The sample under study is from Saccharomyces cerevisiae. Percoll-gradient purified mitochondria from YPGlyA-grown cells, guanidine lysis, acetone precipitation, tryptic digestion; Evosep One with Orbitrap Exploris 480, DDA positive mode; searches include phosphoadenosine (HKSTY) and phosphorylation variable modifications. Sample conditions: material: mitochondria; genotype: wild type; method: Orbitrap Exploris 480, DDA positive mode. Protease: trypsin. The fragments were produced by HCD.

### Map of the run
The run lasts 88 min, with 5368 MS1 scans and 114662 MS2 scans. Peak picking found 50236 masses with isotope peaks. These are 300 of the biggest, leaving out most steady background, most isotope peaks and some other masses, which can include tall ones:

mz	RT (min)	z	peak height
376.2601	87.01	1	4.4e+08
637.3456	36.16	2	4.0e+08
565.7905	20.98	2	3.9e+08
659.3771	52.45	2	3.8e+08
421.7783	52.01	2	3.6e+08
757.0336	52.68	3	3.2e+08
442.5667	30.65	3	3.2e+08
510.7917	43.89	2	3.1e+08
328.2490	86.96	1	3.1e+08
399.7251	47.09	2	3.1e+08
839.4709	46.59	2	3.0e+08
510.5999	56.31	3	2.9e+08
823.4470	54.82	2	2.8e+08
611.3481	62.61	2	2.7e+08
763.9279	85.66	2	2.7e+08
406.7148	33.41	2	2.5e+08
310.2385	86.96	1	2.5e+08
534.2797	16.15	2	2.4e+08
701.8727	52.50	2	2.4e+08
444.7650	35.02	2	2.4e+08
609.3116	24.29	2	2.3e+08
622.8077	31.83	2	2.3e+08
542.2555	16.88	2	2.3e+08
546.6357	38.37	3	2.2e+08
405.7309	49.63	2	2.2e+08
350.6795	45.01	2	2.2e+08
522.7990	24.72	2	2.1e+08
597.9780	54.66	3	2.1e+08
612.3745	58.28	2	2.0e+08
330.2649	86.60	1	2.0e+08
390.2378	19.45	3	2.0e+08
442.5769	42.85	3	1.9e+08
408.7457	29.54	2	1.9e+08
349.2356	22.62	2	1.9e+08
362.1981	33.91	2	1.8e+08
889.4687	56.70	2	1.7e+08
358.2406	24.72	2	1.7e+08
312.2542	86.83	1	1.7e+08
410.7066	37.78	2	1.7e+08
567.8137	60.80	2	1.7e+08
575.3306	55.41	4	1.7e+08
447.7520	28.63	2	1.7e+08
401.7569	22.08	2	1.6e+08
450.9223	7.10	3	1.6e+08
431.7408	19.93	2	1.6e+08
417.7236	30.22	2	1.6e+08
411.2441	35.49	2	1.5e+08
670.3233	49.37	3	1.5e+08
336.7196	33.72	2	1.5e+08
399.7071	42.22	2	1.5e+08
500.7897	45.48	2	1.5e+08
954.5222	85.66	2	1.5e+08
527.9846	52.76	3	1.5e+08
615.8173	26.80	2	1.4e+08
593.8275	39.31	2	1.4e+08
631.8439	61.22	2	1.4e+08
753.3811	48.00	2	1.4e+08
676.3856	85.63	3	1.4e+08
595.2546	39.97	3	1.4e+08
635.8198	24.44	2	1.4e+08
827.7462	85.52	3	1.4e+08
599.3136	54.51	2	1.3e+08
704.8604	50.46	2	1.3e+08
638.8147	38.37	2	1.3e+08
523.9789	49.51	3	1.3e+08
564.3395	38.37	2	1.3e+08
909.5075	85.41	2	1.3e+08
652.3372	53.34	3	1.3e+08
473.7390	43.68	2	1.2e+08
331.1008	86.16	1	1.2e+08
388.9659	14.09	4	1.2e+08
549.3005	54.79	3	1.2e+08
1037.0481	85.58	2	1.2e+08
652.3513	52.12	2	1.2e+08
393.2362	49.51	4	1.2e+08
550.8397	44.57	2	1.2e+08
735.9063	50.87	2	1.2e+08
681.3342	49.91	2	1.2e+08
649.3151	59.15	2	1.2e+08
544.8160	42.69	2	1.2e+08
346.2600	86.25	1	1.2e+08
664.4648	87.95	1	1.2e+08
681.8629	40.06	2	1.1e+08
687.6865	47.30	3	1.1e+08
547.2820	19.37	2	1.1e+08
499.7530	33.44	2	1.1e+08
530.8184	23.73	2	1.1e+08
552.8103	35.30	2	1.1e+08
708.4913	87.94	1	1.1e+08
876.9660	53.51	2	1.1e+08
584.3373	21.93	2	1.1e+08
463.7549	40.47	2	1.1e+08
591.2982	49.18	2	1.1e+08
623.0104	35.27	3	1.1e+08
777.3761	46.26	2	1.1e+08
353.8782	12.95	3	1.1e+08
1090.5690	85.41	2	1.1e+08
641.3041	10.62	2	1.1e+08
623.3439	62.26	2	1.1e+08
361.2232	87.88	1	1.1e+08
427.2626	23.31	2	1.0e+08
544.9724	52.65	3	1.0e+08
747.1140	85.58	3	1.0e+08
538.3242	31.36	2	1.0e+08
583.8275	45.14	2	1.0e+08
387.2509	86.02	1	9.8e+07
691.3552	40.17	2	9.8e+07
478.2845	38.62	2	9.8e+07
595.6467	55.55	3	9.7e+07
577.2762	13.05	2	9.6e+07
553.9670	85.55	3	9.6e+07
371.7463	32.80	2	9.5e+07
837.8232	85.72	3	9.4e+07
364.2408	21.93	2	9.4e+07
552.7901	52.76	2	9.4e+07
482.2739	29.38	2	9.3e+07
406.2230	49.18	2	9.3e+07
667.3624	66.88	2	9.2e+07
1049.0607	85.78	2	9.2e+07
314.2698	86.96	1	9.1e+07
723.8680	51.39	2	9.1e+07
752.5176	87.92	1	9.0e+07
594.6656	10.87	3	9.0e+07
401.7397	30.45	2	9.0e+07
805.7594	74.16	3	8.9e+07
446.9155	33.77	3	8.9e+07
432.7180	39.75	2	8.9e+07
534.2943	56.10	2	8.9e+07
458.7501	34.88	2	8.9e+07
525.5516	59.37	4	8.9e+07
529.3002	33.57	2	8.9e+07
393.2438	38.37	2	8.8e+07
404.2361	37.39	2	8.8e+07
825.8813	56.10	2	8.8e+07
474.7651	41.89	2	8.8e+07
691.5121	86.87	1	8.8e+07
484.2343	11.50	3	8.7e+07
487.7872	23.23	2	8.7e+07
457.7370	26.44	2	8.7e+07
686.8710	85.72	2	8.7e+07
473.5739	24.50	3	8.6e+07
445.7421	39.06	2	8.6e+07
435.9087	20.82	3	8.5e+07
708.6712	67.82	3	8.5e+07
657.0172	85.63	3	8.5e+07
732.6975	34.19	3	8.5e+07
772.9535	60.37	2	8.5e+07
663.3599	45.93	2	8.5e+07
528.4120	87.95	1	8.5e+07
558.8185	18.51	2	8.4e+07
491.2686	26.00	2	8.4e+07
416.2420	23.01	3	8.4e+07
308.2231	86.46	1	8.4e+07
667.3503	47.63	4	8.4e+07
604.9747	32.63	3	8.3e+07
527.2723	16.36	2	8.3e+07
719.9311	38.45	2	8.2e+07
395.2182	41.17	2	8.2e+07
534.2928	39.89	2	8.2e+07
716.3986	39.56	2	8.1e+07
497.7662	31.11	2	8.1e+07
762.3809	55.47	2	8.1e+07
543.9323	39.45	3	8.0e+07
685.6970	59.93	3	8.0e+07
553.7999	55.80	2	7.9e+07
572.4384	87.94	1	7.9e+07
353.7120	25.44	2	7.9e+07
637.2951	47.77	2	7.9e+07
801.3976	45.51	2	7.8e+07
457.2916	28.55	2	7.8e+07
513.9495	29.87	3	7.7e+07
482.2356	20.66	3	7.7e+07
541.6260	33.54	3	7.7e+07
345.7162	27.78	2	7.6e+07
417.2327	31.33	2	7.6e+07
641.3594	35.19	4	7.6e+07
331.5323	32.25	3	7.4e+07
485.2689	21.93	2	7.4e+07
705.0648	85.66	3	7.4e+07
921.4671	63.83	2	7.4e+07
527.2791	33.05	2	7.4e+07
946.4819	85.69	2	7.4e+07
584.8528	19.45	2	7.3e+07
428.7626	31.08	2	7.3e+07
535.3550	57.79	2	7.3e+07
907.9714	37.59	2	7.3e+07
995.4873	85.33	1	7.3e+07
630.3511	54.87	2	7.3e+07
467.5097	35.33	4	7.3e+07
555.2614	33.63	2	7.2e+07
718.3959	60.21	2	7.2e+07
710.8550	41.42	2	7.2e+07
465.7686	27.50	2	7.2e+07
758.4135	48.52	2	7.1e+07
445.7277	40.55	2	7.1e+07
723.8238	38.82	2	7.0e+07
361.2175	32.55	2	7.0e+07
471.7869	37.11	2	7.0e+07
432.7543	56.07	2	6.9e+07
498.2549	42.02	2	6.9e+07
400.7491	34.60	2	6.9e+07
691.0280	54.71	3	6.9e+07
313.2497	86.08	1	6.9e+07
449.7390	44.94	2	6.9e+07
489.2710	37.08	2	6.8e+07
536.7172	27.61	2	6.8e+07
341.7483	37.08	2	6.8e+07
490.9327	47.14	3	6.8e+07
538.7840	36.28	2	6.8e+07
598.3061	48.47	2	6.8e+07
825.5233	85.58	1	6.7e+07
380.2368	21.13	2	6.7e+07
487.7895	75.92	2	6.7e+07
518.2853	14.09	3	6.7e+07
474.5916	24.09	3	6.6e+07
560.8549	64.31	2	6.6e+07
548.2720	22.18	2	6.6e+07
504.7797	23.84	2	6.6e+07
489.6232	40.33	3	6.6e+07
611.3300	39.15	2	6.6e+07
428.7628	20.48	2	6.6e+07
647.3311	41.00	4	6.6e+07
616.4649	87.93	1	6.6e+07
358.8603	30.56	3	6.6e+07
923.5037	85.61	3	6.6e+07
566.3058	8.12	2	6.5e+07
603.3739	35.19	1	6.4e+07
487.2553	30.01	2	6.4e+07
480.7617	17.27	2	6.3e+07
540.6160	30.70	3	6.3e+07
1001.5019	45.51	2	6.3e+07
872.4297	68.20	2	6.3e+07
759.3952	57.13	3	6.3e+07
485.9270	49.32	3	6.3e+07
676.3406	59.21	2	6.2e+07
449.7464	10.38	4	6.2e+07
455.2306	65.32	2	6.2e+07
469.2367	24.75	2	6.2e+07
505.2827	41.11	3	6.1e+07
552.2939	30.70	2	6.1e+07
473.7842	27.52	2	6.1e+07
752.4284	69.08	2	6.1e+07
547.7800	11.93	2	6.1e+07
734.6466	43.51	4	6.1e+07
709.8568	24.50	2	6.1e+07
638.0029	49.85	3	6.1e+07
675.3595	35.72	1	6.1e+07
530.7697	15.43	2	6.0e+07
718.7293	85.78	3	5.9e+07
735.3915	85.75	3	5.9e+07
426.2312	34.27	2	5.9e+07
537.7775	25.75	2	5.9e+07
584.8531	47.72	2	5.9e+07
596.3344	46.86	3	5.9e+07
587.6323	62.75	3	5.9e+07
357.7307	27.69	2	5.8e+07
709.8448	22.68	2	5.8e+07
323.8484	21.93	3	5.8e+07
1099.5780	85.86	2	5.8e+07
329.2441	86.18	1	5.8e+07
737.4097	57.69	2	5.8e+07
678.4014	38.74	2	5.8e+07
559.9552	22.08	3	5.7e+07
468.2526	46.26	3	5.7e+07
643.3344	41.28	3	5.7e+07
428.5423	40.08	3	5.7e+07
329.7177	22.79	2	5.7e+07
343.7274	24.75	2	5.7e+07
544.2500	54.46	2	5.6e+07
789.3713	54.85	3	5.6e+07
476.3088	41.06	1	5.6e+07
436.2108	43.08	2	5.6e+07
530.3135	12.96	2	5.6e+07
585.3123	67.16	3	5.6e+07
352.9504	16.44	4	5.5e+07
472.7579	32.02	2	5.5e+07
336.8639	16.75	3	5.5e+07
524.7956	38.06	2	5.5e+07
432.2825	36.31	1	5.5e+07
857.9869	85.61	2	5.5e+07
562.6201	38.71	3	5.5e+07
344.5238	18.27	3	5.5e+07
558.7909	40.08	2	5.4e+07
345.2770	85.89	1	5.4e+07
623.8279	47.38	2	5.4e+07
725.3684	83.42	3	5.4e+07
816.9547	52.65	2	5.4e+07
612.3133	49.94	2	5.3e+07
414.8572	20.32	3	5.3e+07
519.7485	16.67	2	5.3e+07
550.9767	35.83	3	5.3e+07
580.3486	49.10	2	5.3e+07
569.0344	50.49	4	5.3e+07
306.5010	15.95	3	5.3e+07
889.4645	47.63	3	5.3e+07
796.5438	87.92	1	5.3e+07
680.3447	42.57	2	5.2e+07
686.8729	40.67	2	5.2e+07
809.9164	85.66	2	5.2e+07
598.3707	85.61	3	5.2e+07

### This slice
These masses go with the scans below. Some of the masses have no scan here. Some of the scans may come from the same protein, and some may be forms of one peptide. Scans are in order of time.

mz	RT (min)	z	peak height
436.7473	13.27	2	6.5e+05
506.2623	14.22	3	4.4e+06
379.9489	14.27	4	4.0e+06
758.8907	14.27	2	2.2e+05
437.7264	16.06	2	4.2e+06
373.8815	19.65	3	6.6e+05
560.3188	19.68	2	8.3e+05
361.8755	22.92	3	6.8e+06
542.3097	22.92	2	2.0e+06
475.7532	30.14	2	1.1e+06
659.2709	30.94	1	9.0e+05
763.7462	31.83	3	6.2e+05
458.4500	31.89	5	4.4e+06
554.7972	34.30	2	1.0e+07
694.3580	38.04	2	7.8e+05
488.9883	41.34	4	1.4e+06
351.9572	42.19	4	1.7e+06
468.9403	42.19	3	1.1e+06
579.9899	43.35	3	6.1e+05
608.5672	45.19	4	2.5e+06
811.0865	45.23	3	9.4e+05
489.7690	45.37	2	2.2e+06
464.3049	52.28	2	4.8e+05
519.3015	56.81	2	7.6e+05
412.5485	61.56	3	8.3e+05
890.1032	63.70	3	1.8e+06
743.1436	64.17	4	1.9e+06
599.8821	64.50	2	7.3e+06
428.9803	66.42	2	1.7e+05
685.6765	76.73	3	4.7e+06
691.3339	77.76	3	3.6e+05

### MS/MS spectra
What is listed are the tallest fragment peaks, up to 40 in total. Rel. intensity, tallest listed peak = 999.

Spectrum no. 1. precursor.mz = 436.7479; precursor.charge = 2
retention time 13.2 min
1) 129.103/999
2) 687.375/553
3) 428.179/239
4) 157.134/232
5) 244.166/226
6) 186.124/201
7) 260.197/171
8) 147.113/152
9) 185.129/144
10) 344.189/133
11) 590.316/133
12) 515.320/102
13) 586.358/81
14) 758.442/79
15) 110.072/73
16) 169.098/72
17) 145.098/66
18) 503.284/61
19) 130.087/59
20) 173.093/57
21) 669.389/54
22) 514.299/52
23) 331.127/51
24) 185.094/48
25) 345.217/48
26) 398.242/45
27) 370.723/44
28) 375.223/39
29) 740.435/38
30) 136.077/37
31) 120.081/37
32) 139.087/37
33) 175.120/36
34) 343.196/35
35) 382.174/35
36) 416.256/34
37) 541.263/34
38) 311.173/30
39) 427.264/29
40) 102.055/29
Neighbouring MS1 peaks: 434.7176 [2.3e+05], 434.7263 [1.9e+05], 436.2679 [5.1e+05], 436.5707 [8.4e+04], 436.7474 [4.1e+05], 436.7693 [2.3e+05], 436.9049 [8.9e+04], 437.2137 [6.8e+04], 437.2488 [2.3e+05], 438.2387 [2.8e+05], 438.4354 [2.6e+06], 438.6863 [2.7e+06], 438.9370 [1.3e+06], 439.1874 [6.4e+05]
Assignments: none made
Best match: unidentified

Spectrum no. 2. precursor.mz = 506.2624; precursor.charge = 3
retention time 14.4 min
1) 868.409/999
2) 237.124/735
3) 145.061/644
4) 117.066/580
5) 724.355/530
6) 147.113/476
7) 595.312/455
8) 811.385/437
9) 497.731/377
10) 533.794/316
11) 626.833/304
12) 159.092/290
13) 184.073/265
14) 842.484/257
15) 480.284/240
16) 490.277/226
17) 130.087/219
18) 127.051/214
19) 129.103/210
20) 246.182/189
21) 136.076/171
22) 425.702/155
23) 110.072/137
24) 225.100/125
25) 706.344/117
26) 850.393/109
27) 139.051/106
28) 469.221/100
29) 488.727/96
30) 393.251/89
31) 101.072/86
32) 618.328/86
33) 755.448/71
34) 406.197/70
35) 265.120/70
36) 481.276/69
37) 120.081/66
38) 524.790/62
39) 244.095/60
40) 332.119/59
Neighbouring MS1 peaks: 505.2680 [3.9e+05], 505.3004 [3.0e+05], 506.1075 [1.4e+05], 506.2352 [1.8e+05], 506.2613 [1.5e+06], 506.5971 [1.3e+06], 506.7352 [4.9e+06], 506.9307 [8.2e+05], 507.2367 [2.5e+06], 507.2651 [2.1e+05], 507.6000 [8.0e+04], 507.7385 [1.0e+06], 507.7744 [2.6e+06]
Assignments: 147.113 y1 +K | 755.448 y7 | 842.484 y8 +S | 490.277 y9^2 +H | 533.794 y10^2 +S | 626.833 y11^2 +W | 265.120 b2 +TY | 129.103 y1-18 | 130.087 y1-17 | 481.276 y9-18^2 | 524.790 y10-18^2 | 237.124 a2 | 101.072 imm Q | 110.072 imm H | 136.076 imm Y | 159.092 imm W
Best match: TYWSHSGRPGQLK
Estimated confidence: 99%
Protein: Large ribosomal subunit protein uL13m (MRPL23, Q12487)
Another precursor seems to contribute: GSGSEDSFVK, 2+, precursor 506.73. Ions: 145.061 b2 | 246.182 y2 | 393.251 y3 | 480.284 y4 | 595.312 y5 | 724.355 y6 | 811.385 y7 | 868.409 y8

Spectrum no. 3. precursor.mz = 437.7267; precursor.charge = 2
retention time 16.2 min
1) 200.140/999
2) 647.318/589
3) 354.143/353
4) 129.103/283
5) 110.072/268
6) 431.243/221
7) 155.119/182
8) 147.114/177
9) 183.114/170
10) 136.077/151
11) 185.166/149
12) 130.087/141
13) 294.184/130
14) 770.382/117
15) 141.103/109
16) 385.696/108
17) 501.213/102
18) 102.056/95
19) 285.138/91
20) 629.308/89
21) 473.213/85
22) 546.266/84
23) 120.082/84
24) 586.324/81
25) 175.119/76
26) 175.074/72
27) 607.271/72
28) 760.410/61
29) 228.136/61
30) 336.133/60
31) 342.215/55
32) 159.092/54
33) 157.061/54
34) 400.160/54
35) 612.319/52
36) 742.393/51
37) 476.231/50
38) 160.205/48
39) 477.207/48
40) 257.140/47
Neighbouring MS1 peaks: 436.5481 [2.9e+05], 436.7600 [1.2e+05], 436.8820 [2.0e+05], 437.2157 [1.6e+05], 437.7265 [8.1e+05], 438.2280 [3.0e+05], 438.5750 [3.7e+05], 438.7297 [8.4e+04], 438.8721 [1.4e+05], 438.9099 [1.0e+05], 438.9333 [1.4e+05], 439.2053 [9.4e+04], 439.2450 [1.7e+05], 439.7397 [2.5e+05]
Assignments: 147.114 y1 +K | 294.184 y2 +F | 431.243 y3 +H | 546.266 y4 +D | 647.318 y5 +T | 760.410 y6 +I | 228.136 b2 +NI | 129.103 y1-18 | 130.087 y1-17 | 629.308 y5-18 | 742.393 y6-18 | 200.140 a2 | 257.140 internal-HF-28 | 285.138 internal-HF | 336.133 internal-TDH-18 | 354.143 internal-TDH | 501.213 internal-TDHF | 110.072 imm H | 120.082 imm F
Best match: NITDHFK
Estimated confidence: 99%
Protein: Small ribosomal subunit protein uS4m (NAM9, P27929)

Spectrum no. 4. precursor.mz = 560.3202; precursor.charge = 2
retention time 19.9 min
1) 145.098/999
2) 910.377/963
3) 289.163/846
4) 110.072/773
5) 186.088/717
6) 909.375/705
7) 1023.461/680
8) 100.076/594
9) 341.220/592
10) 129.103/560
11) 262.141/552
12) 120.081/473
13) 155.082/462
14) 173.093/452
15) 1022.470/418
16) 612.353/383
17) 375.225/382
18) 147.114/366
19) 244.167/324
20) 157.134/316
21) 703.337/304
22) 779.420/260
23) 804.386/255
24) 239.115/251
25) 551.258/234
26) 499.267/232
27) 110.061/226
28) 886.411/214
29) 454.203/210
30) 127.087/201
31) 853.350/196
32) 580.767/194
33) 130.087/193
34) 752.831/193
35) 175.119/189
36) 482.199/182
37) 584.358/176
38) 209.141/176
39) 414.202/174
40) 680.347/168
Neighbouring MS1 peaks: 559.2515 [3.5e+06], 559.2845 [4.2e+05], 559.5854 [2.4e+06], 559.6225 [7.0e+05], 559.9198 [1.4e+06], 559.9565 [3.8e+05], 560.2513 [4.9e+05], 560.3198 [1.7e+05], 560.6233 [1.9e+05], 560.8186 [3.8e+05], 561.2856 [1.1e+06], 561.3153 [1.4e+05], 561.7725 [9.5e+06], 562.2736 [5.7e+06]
Assignments: 147.114 y1 +K | 244.167 y2 +P | 341.220 y3 +P | 680.347 b6 | 779.420 b7 +V | 129.103 y1-18 | 130.087 y1-17
Best match: KGYVTMVPPK
Estimated confidence: 90%
Protein: Probable transcriptional regulatory protein HAH1 (YGR021W, P53212)

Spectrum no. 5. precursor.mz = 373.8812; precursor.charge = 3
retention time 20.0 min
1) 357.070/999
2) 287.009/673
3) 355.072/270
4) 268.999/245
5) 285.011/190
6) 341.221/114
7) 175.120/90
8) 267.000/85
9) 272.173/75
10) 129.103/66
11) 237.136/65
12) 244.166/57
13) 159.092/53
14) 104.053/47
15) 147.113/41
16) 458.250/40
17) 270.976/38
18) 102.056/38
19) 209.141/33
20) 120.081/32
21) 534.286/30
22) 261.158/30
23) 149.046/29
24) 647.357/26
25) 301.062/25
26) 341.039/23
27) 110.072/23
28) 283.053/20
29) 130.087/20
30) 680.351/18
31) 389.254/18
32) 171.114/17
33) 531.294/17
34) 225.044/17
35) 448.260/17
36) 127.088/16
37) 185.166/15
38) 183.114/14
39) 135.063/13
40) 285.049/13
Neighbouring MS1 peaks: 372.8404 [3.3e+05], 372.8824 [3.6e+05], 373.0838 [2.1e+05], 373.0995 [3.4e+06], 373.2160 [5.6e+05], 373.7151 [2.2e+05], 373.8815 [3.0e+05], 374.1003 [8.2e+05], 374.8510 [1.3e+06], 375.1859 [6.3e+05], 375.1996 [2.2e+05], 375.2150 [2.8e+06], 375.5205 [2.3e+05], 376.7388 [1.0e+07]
The same neutral mass as scan 4, in a different charge state and at about the same time. Recurring here: that scan's b6, y1, y2 and y3.
Assignments: 147.113 y1 +K | 244.166 y2 +P | 341.221 y3 +P | 171.114 y3^2 | 448.260 b4 | 680.351 b6 +TM | 129.103 y1-18 | 130.087 y1-17 | 531.294 b5-18 | 104.053 imm M
Best match: KGYVTMVPPK
Estimated confidence: 90%
Protein: Probable transcriptional regulatory protein HAH1 (YGR021W, P53212)

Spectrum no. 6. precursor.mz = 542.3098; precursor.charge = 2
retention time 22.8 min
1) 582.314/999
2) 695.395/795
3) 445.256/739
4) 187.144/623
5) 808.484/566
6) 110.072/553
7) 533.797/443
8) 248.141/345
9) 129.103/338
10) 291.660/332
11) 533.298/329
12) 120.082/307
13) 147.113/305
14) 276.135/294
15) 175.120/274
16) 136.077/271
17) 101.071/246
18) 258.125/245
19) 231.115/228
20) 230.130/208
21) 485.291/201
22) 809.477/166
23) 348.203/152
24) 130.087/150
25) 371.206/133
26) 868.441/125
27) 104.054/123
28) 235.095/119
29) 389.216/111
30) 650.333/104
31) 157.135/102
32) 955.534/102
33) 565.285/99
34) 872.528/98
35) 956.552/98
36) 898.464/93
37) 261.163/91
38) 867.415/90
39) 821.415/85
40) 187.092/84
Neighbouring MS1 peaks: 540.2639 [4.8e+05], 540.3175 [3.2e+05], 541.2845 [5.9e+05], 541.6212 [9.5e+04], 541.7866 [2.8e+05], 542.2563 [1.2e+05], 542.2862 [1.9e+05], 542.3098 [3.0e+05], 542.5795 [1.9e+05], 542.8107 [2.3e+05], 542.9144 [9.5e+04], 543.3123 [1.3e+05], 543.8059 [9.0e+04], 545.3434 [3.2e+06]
Assignments: 175.120 y1 +R | 445.256 y4 +GNV | 582.314 y5 +H | 291.660 y5^2 | 695.395 y6 +L | 348.203 y6^2 | 808.484 y7 +I | 276.135 b2 +QF | 389.216 b3 +I | 565.285 y5-17 | 258.125 b2-18 | 371.206 b3-18 | 101.071 a1 | 248.141 a2 | 533.298 p-18^2 | 533.797 p-17^2 | 261.163 internal-FI | 110.072 imm H | 120.082 imm F
Best match: QFILHGNVR
Estimated confidence: 99%
Protein: Small ribosomal subunit protein uS4m (NAM9, P27929)

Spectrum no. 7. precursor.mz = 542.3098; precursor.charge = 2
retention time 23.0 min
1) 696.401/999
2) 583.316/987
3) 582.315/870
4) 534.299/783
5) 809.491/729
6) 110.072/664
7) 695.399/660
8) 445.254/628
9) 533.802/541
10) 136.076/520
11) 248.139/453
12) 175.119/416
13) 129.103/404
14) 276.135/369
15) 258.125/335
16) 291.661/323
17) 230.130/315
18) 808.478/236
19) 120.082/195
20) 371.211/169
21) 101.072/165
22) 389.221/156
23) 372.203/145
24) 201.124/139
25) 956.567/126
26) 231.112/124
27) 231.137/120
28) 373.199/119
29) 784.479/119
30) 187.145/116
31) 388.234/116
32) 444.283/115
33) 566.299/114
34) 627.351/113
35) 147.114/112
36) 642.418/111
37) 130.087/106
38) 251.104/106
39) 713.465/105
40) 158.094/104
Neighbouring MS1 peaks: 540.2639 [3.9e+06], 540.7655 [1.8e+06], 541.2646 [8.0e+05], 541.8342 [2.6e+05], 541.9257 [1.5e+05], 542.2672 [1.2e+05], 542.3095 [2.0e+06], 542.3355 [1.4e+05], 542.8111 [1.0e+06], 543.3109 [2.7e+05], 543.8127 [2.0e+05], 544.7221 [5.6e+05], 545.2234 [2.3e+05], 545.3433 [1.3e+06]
Same precursor as scan 6 and at about the same time. The peaks in common include that scan's b2, b3, y1, y4, y5, y5^2, y6 and y7.
Assignments: 175.119 y1 +R | 388.234 y3 +NV | 445.254 y4 +G | 582.315 y5 +H | 291.661 y5^2 | 695.399 y6 +L | 808.478 y7 +I | 276.135 b2 +QF | 389.221 b3 +I | 158.094 y1-17 | 258.125 b2-18 | 371.211 b3-18 | 101.072 a1 | 248.139 a2 | 533.802 p-17^2 | 110.072 imm H | 120.082 imm F
Best match: QFILHGNVR
Estimated confidence: 99%
Protein: Small ribosomal subunit protein uS4m (NAM9, P27929)

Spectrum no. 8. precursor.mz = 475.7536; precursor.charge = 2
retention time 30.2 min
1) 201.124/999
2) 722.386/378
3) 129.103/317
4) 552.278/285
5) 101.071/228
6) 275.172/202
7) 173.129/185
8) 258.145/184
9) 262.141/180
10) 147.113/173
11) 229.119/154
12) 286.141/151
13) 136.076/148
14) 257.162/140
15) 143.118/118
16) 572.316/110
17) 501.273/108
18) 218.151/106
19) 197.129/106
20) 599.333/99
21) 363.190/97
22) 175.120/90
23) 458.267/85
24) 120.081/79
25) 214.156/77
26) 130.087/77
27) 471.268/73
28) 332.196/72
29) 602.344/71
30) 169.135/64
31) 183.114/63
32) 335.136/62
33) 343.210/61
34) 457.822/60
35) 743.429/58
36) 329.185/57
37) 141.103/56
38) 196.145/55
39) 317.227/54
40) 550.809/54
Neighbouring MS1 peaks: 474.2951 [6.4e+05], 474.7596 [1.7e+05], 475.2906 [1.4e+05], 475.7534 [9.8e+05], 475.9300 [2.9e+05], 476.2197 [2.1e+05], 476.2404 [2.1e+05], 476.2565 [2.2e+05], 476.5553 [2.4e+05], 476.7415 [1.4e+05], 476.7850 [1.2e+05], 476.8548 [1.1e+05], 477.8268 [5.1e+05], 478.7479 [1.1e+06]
Assignments: 147.113 y1 +K | 218.151 y2 +A | 332.196 y3 +N | 552.278 y5 +GY | 722.386 y7 +GI | 229.119 b2 +DL | 286.141 b3 +G | 129.103 y1-18 | 130.087 y1-17 | 201.124 a2 | 258.145 a3 | 335.136 internal-GYN | 136.076 imm Y
Best match: DLGIGYNAK
Estimated confidence: 99%
Protein: Probable transcriptional regulatory protein HAH1 (YGR021W, P53212)

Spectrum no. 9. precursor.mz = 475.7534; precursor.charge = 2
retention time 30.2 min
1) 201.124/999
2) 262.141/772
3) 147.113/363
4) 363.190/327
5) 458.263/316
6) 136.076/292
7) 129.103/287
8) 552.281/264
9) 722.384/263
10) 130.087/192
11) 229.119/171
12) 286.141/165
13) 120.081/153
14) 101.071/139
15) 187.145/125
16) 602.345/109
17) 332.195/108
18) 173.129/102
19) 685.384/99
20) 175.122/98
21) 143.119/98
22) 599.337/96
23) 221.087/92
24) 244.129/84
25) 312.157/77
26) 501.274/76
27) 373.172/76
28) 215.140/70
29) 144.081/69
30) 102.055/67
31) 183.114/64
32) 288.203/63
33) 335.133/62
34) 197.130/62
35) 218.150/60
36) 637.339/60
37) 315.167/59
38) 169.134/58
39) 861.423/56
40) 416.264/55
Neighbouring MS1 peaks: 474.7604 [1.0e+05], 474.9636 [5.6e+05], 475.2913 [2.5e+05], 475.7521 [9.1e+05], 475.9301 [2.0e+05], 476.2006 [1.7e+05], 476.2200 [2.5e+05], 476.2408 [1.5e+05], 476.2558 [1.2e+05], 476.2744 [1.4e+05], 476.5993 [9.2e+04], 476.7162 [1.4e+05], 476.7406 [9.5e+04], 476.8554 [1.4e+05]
The same precursor as scan 8 and at about the same time. Recurring here: scan 8's b2, b3, y1, y2, y3, y5 and y7.
Assignments: 147.113 y1 +K | 218.150 y2 +A | 332.195 y3 +N | 552.281 y5 +GY | 722.384 y7 +GI | 229.119 b2 +DL | 286.141 b3 +G | 129.103 y1-18 | 130.087 y1-17 | 315.167 y3-17 | 201.124 a2 | 136.076 imm Y
Best match: DLGIGYNAK
Estimated confidence: 99%
Protein: Probable transcriptional regulatory protein HAH1 (YGR021W, P53212)

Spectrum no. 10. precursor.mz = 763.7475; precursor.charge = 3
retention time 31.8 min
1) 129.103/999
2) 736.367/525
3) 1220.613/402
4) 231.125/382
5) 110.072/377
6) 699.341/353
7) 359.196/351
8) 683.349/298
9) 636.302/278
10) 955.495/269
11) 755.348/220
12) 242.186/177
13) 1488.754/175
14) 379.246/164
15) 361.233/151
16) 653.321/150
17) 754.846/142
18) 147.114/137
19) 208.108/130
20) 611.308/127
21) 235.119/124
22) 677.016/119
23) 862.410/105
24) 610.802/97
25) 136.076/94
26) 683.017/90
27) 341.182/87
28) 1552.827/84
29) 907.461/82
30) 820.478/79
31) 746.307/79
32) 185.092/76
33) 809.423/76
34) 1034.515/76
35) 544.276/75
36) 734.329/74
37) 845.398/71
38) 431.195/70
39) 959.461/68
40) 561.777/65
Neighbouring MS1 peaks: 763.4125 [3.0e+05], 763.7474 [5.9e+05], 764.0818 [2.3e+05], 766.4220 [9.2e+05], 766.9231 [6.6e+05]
Assignments: 147.114 y1 +K | 359.196 y3 +PD | 1220.613 y11 | 610.802 y11^2 | 955.495 y17^2 | 683.017 y18^3 +H | 242.186 b2 +IK | 379.246 b3 +H | 129.103 y1-18 | 341.182 y3-18 | 361.233 b3-18 | 809.423 b7-18 | 110.072 imm H | 136.076 imm Y | 611.308 y11^2 isotope | 683.349 y18^3 isotope
Best match: IKHPSYTLKPGDMFSVKPDK with an M+1 precursor
Estimated confidence: 90%
Protein: Small ribosomal subunit protein uS4m (NAM9, P27929)

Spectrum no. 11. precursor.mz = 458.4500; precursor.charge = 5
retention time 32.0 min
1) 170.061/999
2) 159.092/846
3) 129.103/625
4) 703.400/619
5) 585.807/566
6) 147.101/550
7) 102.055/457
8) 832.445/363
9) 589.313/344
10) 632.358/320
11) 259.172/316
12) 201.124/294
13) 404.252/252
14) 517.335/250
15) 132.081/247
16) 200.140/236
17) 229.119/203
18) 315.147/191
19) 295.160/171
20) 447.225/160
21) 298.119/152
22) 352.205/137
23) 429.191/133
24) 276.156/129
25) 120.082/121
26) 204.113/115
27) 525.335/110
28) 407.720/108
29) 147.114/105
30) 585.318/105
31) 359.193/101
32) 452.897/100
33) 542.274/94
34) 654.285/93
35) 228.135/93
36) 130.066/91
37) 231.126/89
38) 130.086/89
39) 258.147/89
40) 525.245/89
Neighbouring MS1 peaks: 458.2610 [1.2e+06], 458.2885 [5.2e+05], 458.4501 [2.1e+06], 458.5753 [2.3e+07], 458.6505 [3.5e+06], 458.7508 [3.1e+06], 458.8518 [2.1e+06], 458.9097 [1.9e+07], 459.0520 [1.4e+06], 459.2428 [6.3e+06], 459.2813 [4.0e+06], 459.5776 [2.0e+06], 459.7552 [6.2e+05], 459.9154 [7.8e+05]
Assignments: 147.114 y1 +K | 359.193 y3 +PD | 129.103 y1-18 | 130.086 y1-17 | 525.245 y9-17^2 | 120.082 imm F
Best match: IKHPSYTLKPGDMFSVKPDK
Estimated confidence: 60%
Protein: Small ribosomal subunit protein uS4m (NAM9, P27929), if the peptide is right

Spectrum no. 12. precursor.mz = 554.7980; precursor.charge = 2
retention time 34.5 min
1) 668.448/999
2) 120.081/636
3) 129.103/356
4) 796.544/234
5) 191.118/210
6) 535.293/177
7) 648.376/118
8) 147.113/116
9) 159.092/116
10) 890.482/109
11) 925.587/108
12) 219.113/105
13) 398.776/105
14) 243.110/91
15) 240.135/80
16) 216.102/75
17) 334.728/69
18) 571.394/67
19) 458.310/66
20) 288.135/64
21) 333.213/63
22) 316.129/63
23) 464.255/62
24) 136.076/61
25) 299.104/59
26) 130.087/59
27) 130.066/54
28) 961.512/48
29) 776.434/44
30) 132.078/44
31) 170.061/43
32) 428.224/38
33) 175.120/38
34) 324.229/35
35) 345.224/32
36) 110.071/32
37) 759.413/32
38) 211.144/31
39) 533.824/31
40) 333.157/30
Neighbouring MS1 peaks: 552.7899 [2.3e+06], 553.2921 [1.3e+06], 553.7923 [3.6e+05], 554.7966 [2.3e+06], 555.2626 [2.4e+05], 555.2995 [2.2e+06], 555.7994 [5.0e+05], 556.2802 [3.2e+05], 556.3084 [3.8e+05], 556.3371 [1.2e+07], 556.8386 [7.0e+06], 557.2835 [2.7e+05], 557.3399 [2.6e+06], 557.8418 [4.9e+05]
Assignments: 147.113 y1 +K | 333.213 y3 +SV | 464.255 y4 +M | 535.293 y5 +A | 648.376 y6 +I | 776.434 y7 +Q | 890.482 y8 +N | 961.512 y9 +A | 219.113 b2 +FA | 333.157 b3 +N | 129.103 y1-18 | 130.087 y1-17 | 759.413 y7-17 | 316.129 b3-17 | 191.118 a2 | 120.081 imm F
Best match: FANQIAMSVK
Estimated confidence: 99%
Protein: Probable transcriptional regulatory protein HAH1 (YGR021W, P53212)

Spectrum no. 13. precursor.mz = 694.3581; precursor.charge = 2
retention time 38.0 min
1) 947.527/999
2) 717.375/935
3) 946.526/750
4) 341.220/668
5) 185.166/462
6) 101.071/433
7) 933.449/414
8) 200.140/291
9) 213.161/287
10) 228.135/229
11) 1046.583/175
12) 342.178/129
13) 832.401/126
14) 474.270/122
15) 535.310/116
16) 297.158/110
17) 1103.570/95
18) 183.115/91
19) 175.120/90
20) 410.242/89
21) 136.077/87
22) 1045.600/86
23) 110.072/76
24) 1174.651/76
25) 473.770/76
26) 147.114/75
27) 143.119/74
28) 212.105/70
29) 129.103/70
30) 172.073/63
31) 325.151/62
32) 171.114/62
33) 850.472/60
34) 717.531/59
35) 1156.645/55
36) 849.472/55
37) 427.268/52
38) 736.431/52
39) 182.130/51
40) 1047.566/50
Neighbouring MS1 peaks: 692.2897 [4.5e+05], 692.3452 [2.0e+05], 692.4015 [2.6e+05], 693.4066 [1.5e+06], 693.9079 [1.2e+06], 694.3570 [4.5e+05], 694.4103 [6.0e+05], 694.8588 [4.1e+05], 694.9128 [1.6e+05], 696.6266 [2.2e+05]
Assignments: 175.120 y1 +R | 717.375 y6 | 832.401 y7 +D | 933.449 y8 +T | 171.114 b2 +LG | 342.178 b4 +NG | 325.151 b4-17 | 143.119 a2
Best match: LGNGITDPSMNIR
Estimated confidence: 99%
Protein: Probable transcriptional regulatory protein HAH1 (YGR021W, P53212)
Another precursor seems to contribute: LVQVPNSISTTVK, 2+, precursor 693.41. Ions: 147.114 y1 | 213.161 b2 | 341.220 b3 | 535.310 y5 | 849.472 y8 | 946.526 y9 | 1045.600 y10

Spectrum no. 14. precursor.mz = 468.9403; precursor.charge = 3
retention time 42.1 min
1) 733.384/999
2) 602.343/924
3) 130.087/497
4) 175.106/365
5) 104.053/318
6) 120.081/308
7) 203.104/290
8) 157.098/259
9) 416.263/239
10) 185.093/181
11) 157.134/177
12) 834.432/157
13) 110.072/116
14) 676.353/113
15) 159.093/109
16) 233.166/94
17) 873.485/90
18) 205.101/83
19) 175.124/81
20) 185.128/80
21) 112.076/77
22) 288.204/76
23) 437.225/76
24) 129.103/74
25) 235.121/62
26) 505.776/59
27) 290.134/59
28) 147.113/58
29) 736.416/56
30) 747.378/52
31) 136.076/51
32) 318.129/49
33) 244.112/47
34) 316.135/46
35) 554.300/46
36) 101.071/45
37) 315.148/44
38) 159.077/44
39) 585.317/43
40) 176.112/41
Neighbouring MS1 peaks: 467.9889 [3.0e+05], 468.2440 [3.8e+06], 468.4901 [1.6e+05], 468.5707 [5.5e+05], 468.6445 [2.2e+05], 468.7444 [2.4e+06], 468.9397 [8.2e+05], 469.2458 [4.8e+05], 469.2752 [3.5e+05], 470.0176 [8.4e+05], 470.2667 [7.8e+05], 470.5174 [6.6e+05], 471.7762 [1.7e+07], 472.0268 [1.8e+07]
Assignments: 147.113 y1 +K | 736.416 y6 | 873.485 y7 +H | 505.776 y8^2 +H | 554.300 y9^2 +P | 185.128 b2 +AI | 129.103 y1-18 | 130.087 y1-17 | 157.134 a2 | 110.072 imm H | 120.081 imm F
Best match: AILPHHLEISFK
Estimated confidence: 99%
Protein: Small ribosomal subunit protein uS4m (NAM9, P27929)

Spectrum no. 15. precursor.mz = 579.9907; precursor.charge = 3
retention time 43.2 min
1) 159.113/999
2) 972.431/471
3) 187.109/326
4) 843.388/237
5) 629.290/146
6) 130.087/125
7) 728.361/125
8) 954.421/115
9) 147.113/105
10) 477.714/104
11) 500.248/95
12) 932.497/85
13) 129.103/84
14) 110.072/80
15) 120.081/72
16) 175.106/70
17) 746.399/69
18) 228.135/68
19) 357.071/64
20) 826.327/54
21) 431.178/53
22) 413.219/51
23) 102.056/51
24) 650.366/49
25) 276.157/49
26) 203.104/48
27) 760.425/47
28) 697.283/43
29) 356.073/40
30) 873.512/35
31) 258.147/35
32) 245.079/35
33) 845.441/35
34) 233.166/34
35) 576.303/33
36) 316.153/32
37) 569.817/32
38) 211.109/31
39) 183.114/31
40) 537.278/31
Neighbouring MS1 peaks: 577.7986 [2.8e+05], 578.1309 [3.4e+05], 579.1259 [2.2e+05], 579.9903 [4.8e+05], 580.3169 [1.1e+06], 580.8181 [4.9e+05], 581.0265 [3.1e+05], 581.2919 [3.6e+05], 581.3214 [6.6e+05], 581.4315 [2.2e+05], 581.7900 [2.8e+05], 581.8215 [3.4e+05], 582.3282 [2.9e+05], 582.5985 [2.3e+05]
Assignments: 147.113 y1 +K | 576.303 y5 | 760.425 y7 +AL | 873.512 y8 +I | 569.817 y10^2 +HQ | 203.104 b2 +TT | 129.103 y1-18 | 130.087 y1-17 | 175.106 a2 | 102.056 imm E | 110.072 imm H
Best match: TTLNVAHQIALAEQTK
Estimated confidence: 90%
Protein: 3-ketodihydrosphingosine reductase TSC10 (TSC10, P38342)

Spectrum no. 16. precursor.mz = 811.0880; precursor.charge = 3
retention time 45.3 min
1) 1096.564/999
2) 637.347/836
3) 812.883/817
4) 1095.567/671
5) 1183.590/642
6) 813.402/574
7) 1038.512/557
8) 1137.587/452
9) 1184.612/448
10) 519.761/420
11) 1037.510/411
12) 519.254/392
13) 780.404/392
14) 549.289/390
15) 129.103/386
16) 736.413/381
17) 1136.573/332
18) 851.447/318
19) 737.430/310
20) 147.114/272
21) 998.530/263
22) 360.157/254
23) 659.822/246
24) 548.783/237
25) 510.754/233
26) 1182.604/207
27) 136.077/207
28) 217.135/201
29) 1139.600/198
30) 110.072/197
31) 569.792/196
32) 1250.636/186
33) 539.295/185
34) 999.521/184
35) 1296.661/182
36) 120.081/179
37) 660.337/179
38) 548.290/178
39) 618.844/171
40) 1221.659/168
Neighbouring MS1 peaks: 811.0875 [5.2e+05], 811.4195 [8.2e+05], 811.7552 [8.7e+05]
Assignments: 637.347 y5 | 736.413 y6 +V | 851.447 y7 +D | 998.530 y8 +F | 1095.567 y9 +P | 548.290 y9^2 | 1182.604 y10 +S | 539.295 b5 | 1037.510 b10 | 519.254 b10^2 | 1136.573 b11 +V | 510.754 b10-17^2 | 660.337 b13-17^2 | 360.157 internal-PFD | 110.072 imm H | 120.081 imm F
Best match: DPVARPGQSEVISPFDVPVHER
Estimated confidence: 90%
Protein: Small ribosomal subunit protein uS4m (NAM9, P27929)

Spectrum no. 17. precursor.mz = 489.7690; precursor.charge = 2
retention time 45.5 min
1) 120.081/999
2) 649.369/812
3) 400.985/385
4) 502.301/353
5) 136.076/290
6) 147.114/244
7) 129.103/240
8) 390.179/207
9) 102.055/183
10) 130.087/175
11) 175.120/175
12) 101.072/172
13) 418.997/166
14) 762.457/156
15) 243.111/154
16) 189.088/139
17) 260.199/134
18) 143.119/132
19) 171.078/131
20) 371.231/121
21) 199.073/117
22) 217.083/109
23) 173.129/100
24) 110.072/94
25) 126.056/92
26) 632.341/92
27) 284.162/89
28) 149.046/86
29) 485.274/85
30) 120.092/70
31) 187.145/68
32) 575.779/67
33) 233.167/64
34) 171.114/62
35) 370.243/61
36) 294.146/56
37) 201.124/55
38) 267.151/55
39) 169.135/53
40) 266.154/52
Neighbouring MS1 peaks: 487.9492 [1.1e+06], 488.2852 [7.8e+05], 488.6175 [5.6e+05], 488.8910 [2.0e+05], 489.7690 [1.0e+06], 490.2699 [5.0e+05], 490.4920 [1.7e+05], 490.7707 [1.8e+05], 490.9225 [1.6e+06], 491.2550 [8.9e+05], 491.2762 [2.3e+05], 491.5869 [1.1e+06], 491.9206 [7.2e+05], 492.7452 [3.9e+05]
Assignments: 147.114 y1 +K | 260.199 y2 +L | 502.301 y4 +NQ | 649.369 y5 +F | 762.457 y6 +I | 217.083 b2 +ES | 129.103 y1-18 | 130.087 y1-17 | 371.231 y3-17 | 485.274 y4-17 | 632.341 y5-17 | 199.073 b2-18 | 102.055 a1 | 189.088 a2 | 173.129 internal-SI-28 | 201.124 internal-SI | 243.111 internal-NQ | 390.179 internal-FNQ | 101.072 imm Q | 120.081 imm F
Best match: ESIFNQLK
Estimated confidence: 99%
Protein: Large ribosomal subunit protein uL13m (MRPL23, Q12487)

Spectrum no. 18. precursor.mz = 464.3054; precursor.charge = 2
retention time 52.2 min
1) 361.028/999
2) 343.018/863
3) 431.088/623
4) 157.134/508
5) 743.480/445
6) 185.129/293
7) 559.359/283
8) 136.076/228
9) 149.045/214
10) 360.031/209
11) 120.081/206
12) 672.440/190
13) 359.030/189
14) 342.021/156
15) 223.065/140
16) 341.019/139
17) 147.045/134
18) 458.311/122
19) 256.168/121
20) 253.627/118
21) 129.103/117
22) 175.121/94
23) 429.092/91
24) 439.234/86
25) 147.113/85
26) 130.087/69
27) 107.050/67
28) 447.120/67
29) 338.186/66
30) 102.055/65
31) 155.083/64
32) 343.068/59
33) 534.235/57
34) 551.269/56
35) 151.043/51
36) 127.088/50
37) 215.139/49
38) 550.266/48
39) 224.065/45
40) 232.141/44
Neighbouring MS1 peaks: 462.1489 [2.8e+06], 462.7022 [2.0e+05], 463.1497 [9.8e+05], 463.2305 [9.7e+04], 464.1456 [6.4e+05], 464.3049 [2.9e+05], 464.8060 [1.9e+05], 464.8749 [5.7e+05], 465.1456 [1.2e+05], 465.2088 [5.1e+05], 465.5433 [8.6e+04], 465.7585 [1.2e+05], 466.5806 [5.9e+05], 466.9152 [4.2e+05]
Assignments: 175.121 y1 +R | 232.141 y2 +G | 458.311 y4 +LI | 559.359 y5 +T | 672.440 y6 +I | 743.480 y7 +A | 185.129 b2 +AI | 256.168 b3 +A | 157.134 a2
Best match: AIAITLIGR
Estimated confidence: 99%
Protein: Large ribosomal subunit protein uL13m (MRPL23, Q12487)

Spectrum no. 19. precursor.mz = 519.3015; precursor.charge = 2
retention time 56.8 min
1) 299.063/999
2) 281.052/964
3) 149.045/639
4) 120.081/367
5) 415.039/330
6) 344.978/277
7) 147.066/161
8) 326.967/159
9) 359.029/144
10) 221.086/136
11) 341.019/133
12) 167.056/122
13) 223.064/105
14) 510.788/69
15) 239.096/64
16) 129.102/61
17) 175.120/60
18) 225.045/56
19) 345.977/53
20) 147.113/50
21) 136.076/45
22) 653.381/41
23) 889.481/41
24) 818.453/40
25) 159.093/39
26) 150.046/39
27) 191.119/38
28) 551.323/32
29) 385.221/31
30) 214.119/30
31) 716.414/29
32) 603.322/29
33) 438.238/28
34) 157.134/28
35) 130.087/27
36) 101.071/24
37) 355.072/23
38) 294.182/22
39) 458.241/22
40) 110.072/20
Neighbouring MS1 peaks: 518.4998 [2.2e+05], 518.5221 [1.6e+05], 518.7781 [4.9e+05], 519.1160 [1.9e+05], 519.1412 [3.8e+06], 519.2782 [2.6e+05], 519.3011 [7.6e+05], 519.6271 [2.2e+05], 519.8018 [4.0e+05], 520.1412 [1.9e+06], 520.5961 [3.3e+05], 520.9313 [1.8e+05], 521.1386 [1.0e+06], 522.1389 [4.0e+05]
Assignments: 175.120 y1 +R | 653.381 y5 | 385.221 b3 +RLD | 603.322 b5 +FA | 716.414 b6 +L | 510.788 p-17^2 | 120.081 imm F
Best match: RLDFALFR
Estimated confidence: 90%
Protein: Small ribosomal subunit protein uS4m (NAM9, P27929)

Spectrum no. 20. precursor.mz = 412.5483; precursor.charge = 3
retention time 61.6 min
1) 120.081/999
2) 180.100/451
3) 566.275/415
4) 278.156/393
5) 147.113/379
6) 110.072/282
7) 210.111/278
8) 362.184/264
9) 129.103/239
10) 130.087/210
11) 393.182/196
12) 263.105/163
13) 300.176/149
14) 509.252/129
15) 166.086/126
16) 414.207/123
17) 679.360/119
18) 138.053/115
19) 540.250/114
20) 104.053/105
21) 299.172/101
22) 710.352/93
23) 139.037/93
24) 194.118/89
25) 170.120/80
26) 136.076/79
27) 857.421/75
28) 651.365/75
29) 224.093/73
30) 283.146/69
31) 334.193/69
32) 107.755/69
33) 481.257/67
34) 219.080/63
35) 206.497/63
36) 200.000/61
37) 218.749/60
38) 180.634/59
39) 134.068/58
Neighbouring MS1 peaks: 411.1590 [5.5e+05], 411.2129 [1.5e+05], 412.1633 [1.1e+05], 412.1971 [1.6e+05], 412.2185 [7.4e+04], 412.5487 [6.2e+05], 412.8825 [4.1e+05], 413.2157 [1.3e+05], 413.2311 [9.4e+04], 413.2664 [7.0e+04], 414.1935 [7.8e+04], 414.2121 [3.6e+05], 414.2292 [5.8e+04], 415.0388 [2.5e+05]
Assignments: 147.113 y1 +K | 278.156 y2 +M | 393.182 y3 +D | 540.250 y4 +F | 710.352 y6 +GL | 857.421 y7 +F | 129.103 y1-18 | 130.087 y1-17 | 362.184 b3-17 | 509.252 b4-17 | 566.275 b5-17 | 283.146 b5-18^2 | 679.360 b6-17 | 263.105 internal-FD | 104.053 imm M | 110.072 imm H | 120.081 imm F
Best match: QLHFGLFDMK
Estimated confidence: 99%
Protein: Saccharolysin (PRD1, P25375)

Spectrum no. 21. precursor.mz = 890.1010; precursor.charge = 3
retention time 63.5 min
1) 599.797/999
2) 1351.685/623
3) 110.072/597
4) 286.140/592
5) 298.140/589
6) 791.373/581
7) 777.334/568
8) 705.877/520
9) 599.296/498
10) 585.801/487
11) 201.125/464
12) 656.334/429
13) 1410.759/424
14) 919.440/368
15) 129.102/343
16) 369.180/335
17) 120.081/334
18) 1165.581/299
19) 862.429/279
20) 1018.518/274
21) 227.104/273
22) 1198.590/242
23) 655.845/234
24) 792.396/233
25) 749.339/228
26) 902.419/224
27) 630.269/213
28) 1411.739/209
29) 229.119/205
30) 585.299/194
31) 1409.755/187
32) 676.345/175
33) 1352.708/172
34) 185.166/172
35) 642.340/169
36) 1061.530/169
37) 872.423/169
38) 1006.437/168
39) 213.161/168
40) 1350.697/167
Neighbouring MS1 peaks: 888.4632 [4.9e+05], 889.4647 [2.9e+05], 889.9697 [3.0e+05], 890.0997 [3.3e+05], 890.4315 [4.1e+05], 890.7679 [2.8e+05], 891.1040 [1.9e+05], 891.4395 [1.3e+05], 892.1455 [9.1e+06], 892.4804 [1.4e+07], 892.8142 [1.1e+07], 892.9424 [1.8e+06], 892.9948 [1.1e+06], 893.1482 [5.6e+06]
Assignments: 791.373 y7 | 919.440 y8 +Q | 1018.518 y9 +V | 1165.581 y10 +F | 229.119 b2 +DL | 286.140 b3 +G | 129.102 y1-18 | 902.419 y8-17 | 201.125 a2 | 120.081 imm F
Best match: DLGIGYNAKPDMEVFVQGDETLEK
Estimated confidence: 90%
Protein: Probable transcriptional regulatory protein HAH1 (YGR021W, P53212)

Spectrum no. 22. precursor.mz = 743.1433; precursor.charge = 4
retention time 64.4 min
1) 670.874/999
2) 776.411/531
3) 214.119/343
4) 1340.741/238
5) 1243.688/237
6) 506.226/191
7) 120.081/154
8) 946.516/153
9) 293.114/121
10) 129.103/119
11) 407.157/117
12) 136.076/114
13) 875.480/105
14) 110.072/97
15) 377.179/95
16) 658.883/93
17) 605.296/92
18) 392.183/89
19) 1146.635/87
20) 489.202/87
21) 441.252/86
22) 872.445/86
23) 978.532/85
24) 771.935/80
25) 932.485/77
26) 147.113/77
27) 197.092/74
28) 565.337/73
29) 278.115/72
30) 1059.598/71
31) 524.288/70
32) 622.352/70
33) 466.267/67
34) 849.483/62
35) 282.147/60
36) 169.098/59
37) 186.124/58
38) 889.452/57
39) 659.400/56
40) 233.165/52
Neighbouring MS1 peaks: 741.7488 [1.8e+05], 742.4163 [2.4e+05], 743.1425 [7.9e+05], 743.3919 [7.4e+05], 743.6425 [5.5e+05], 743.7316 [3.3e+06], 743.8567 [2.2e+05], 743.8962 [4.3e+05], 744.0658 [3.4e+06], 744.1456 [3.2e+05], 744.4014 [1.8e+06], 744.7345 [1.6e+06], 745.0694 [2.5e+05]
Assignments: 147.113 y1 +K | 849.483 y7 | 978.532 y8 +E | 658.883 y11^2 +PLK | 771.935 y13^2 +PE | 129.103 y1-18 | 605.296 b11-18^2 | 110.072 imm H | 120.081 imm F
Best match: QNITAFAHEQSSIPEPLKESIFNQLK
Estimated confidence: 60%
Protein: Large ribosomal subunit protein uL13m (MRPL23, Q12487), if the peptide is right

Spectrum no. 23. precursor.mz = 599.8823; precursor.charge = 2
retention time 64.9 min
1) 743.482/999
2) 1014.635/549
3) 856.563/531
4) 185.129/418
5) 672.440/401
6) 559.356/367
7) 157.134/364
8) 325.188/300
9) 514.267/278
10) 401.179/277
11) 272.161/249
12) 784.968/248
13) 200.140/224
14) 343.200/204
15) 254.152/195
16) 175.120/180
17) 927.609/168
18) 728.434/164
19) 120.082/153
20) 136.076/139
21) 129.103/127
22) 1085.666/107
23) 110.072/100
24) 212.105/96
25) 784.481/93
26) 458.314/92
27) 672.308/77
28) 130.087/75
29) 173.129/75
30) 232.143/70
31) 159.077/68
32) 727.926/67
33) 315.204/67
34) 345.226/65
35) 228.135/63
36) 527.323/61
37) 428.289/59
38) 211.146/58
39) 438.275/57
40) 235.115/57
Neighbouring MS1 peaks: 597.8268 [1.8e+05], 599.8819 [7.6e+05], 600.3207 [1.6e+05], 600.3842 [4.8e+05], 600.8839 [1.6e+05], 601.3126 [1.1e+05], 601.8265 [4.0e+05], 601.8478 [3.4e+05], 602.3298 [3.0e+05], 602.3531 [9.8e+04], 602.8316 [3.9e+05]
Relative to scan 18, the neutral mass is about 271.15 Da heavier. The peaks in common include scan 18's y1, y2, y4, y5, y6 and y7. Shifted by that mass: scan 18's b3 to 527.323 (b6 here).
Assignments: 175.120 y1 +R | 232.143 y2 +G | 345.226 y3 +I | 458.314 y4 +L | 559.356 y5 +T | 672.440 y6 +I | 743.482 y7 +A | 856.563 y8 +I | 927.609 y9 +A | 1014.635 y10 +S | 1085.666 y11 +A | 185.129 b2 +LA | 272.161 b3 +S | 343.200 b4 +A | 527.323 b6 +IA | 254.152 b3-18 | 325.188 b4-18 | 438.275 b5-18 | 157.134 a2 | 315.204 a4 | 159.077 internal-AS
Best match: LASAIAITLIGR
Estimated confidence: 99%
Protein: Large ribosomal subunit protein uL13m (MRPL23, Q12487)

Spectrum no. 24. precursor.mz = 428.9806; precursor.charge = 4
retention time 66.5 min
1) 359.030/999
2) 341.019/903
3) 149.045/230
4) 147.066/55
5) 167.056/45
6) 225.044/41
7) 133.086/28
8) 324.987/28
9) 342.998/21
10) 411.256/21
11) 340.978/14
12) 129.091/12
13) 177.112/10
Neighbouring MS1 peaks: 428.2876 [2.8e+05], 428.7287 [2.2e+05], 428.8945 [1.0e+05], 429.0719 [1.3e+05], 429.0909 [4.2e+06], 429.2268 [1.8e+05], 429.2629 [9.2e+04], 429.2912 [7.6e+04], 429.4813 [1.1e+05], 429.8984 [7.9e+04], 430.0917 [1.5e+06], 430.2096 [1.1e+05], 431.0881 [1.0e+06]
Assignments: none made
Best match: unknown

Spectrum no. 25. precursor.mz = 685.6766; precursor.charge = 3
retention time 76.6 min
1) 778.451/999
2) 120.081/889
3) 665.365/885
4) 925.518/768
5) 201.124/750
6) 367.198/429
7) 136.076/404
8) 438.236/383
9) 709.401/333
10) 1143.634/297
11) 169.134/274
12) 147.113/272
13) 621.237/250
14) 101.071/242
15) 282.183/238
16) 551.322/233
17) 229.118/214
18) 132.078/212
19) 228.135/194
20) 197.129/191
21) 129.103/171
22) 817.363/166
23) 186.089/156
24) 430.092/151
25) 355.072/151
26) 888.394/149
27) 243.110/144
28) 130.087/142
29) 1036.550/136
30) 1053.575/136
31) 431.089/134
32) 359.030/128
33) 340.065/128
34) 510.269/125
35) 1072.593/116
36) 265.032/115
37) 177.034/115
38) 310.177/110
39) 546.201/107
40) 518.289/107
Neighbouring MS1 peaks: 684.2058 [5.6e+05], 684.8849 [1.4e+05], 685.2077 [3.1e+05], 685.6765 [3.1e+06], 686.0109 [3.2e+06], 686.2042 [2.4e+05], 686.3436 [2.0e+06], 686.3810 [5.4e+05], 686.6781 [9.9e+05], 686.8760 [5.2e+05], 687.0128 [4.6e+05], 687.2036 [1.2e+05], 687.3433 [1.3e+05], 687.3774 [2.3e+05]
Assignments: 147.113 y1 +K | 228.135 b2 +NI | 925.518 b8 | 1072.593 b9 +F | 129.103 y1-18 | 130.087 y1-17 | 665.365 b6-17 | 101.071 imm Q | 120.081 imm F
Best match: NIIQGRKN[+0.9840]FDM[+15.9949]LNSMEK
Estimated confidence: 25%
Could also be: N[+0.9840]IIQGRKNFDM[+15.9949]LNSMEK - 15%
Localization is not certain.
Protein: Cop9 signalosome complex subunit 11 (PCI8, P40512), if the peptide is right

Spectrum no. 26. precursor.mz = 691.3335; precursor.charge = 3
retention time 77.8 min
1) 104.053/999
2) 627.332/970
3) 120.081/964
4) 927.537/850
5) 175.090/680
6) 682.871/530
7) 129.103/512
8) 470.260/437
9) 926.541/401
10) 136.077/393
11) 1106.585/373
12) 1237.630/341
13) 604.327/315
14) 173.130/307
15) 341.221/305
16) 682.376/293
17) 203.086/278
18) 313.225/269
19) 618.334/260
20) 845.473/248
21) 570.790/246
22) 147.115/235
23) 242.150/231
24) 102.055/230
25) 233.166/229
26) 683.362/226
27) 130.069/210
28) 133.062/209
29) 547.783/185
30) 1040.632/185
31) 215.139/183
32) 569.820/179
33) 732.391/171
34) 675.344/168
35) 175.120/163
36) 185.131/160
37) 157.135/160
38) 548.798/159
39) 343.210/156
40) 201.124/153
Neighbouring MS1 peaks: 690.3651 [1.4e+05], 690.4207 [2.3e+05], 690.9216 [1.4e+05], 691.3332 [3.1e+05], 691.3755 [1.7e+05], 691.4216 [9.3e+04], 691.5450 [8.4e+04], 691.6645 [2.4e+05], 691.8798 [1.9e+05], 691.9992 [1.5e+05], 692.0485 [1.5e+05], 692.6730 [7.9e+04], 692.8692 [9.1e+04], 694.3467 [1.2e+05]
Assignments: 147.115 y1 +K | 732.391 y6 | 845.473 y7 +L | 1106.585 y9 +NF | 1237.630 y10 +M | 203.086 b2 +MA | 129.103 y1-18 | 175.090 a2 | 102.055 imm E | 104.053 imm M | 120.081 imm F
Best match: MAEDSTTVMNFLNDLKDK
Estimated confidence: 90%
Protein: Saccharolysin (PRD1, P25375)

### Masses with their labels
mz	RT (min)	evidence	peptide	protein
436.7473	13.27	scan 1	unknown	-
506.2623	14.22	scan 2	TYWSHSGRPGQLK	MRPL23
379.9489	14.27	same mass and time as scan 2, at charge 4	TYWSHSGRPGQLK	MRPL23
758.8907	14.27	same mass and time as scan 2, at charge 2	TYWSHSGRPGQLK	MRPL23
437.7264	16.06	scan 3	NITDHFK	NAM9
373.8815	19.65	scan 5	KGYVTMVPPK	YGR021W
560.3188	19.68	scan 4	KGYVTMVPPK	YGR021W
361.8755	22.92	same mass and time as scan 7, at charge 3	QFILHGNVR	NAM9
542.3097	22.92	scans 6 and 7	QFILHGNVR	NAM9
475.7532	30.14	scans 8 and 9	DLGIGYNAK	YGR021W
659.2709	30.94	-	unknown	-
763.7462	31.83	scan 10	IKHPSYTLKPGDMFSVKPDK with an M+1 precursor	NAM9
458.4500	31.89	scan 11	IKHPSYTLKPGDMFSVKPDK (uncertain)	NAM9, if the peptide is right
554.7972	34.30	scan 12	FANQIAMSVK	YGR021W
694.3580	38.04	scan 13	LGNGITDPSMNIR	YGR021W
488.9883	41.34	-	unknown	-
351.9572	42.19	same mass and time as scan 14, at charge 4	AILPHHLEISFK	NAM9
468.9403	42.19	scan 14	AILPHHLEISFK	NAM9
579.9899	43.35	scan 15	TTLNVAHQIALAEQTK	TSC10
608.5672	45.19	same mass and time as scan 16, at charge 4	DPVARPGQSEVISPFDVPVHER	NAM9
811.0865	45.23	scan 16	DPVARPGQSEVISPFDVPVHER	NAM9
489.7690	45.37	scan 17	ESIFNQLK	MRPL23
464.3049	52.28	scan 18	AIAITLIGR	MRPL23
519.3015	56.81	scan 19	RLDFALFR	NAM9
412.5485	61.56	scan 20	QLHFGLFDMK	PRD1
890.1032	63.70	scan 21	DLGIGYNAKPDMEVFVQGDETLEK	YGR021W
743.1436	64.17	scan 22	QNITAFAHEQSSIPEPLKESIFNQLK (uncertain)	MRPL23, if the peptide is right
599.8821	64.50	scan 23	LASAIAITLIGR	MRPL23
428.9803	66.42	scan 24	unknown	-
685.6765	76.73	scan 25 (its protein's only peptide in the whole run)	NIIQGRKN[+0.9840]FDM[+15.9949]LNSMEK (only a guess)	PCI8, if the peptide is right (rests on one peptide)
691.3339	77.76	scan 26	MAEDSTTVMNFLNDLKDK	PRD1

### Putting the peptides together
- Scans 2, 17, 18 and 23: 4 peptides of Large ribosomal subunit protein uL13m (MRPL23, Q12487). These scans cover residues 31-42, 76-88 and 156-163 of its 163 residues. Scan 22 may belong here too.
- Scans 3, 6, 7, 10, 14, 16 and 19: 6 peptides of Small ribosomal subunit protein uS4m (NAM9, P27929). These scans cover residues 104-111, 123-131, 137-156, 353-359, 435-446 and 455-476 of its 486 residues. Scan 11 may belong here too.
- Scans 4, 5, 8, 9, 12, 13 and 21: 5 peptides of Probable transcriptional regulatory protein HAH1 (YGR021W, P53212). These scans cover residues 53-75, 165-174 and 243-266 of its 290 residues.
- Scans 20 and 26: 2 peptides of Saccharolysin (PRD1, P25375). These scans cover residues 306-323 and 583-592 of its 712 residues.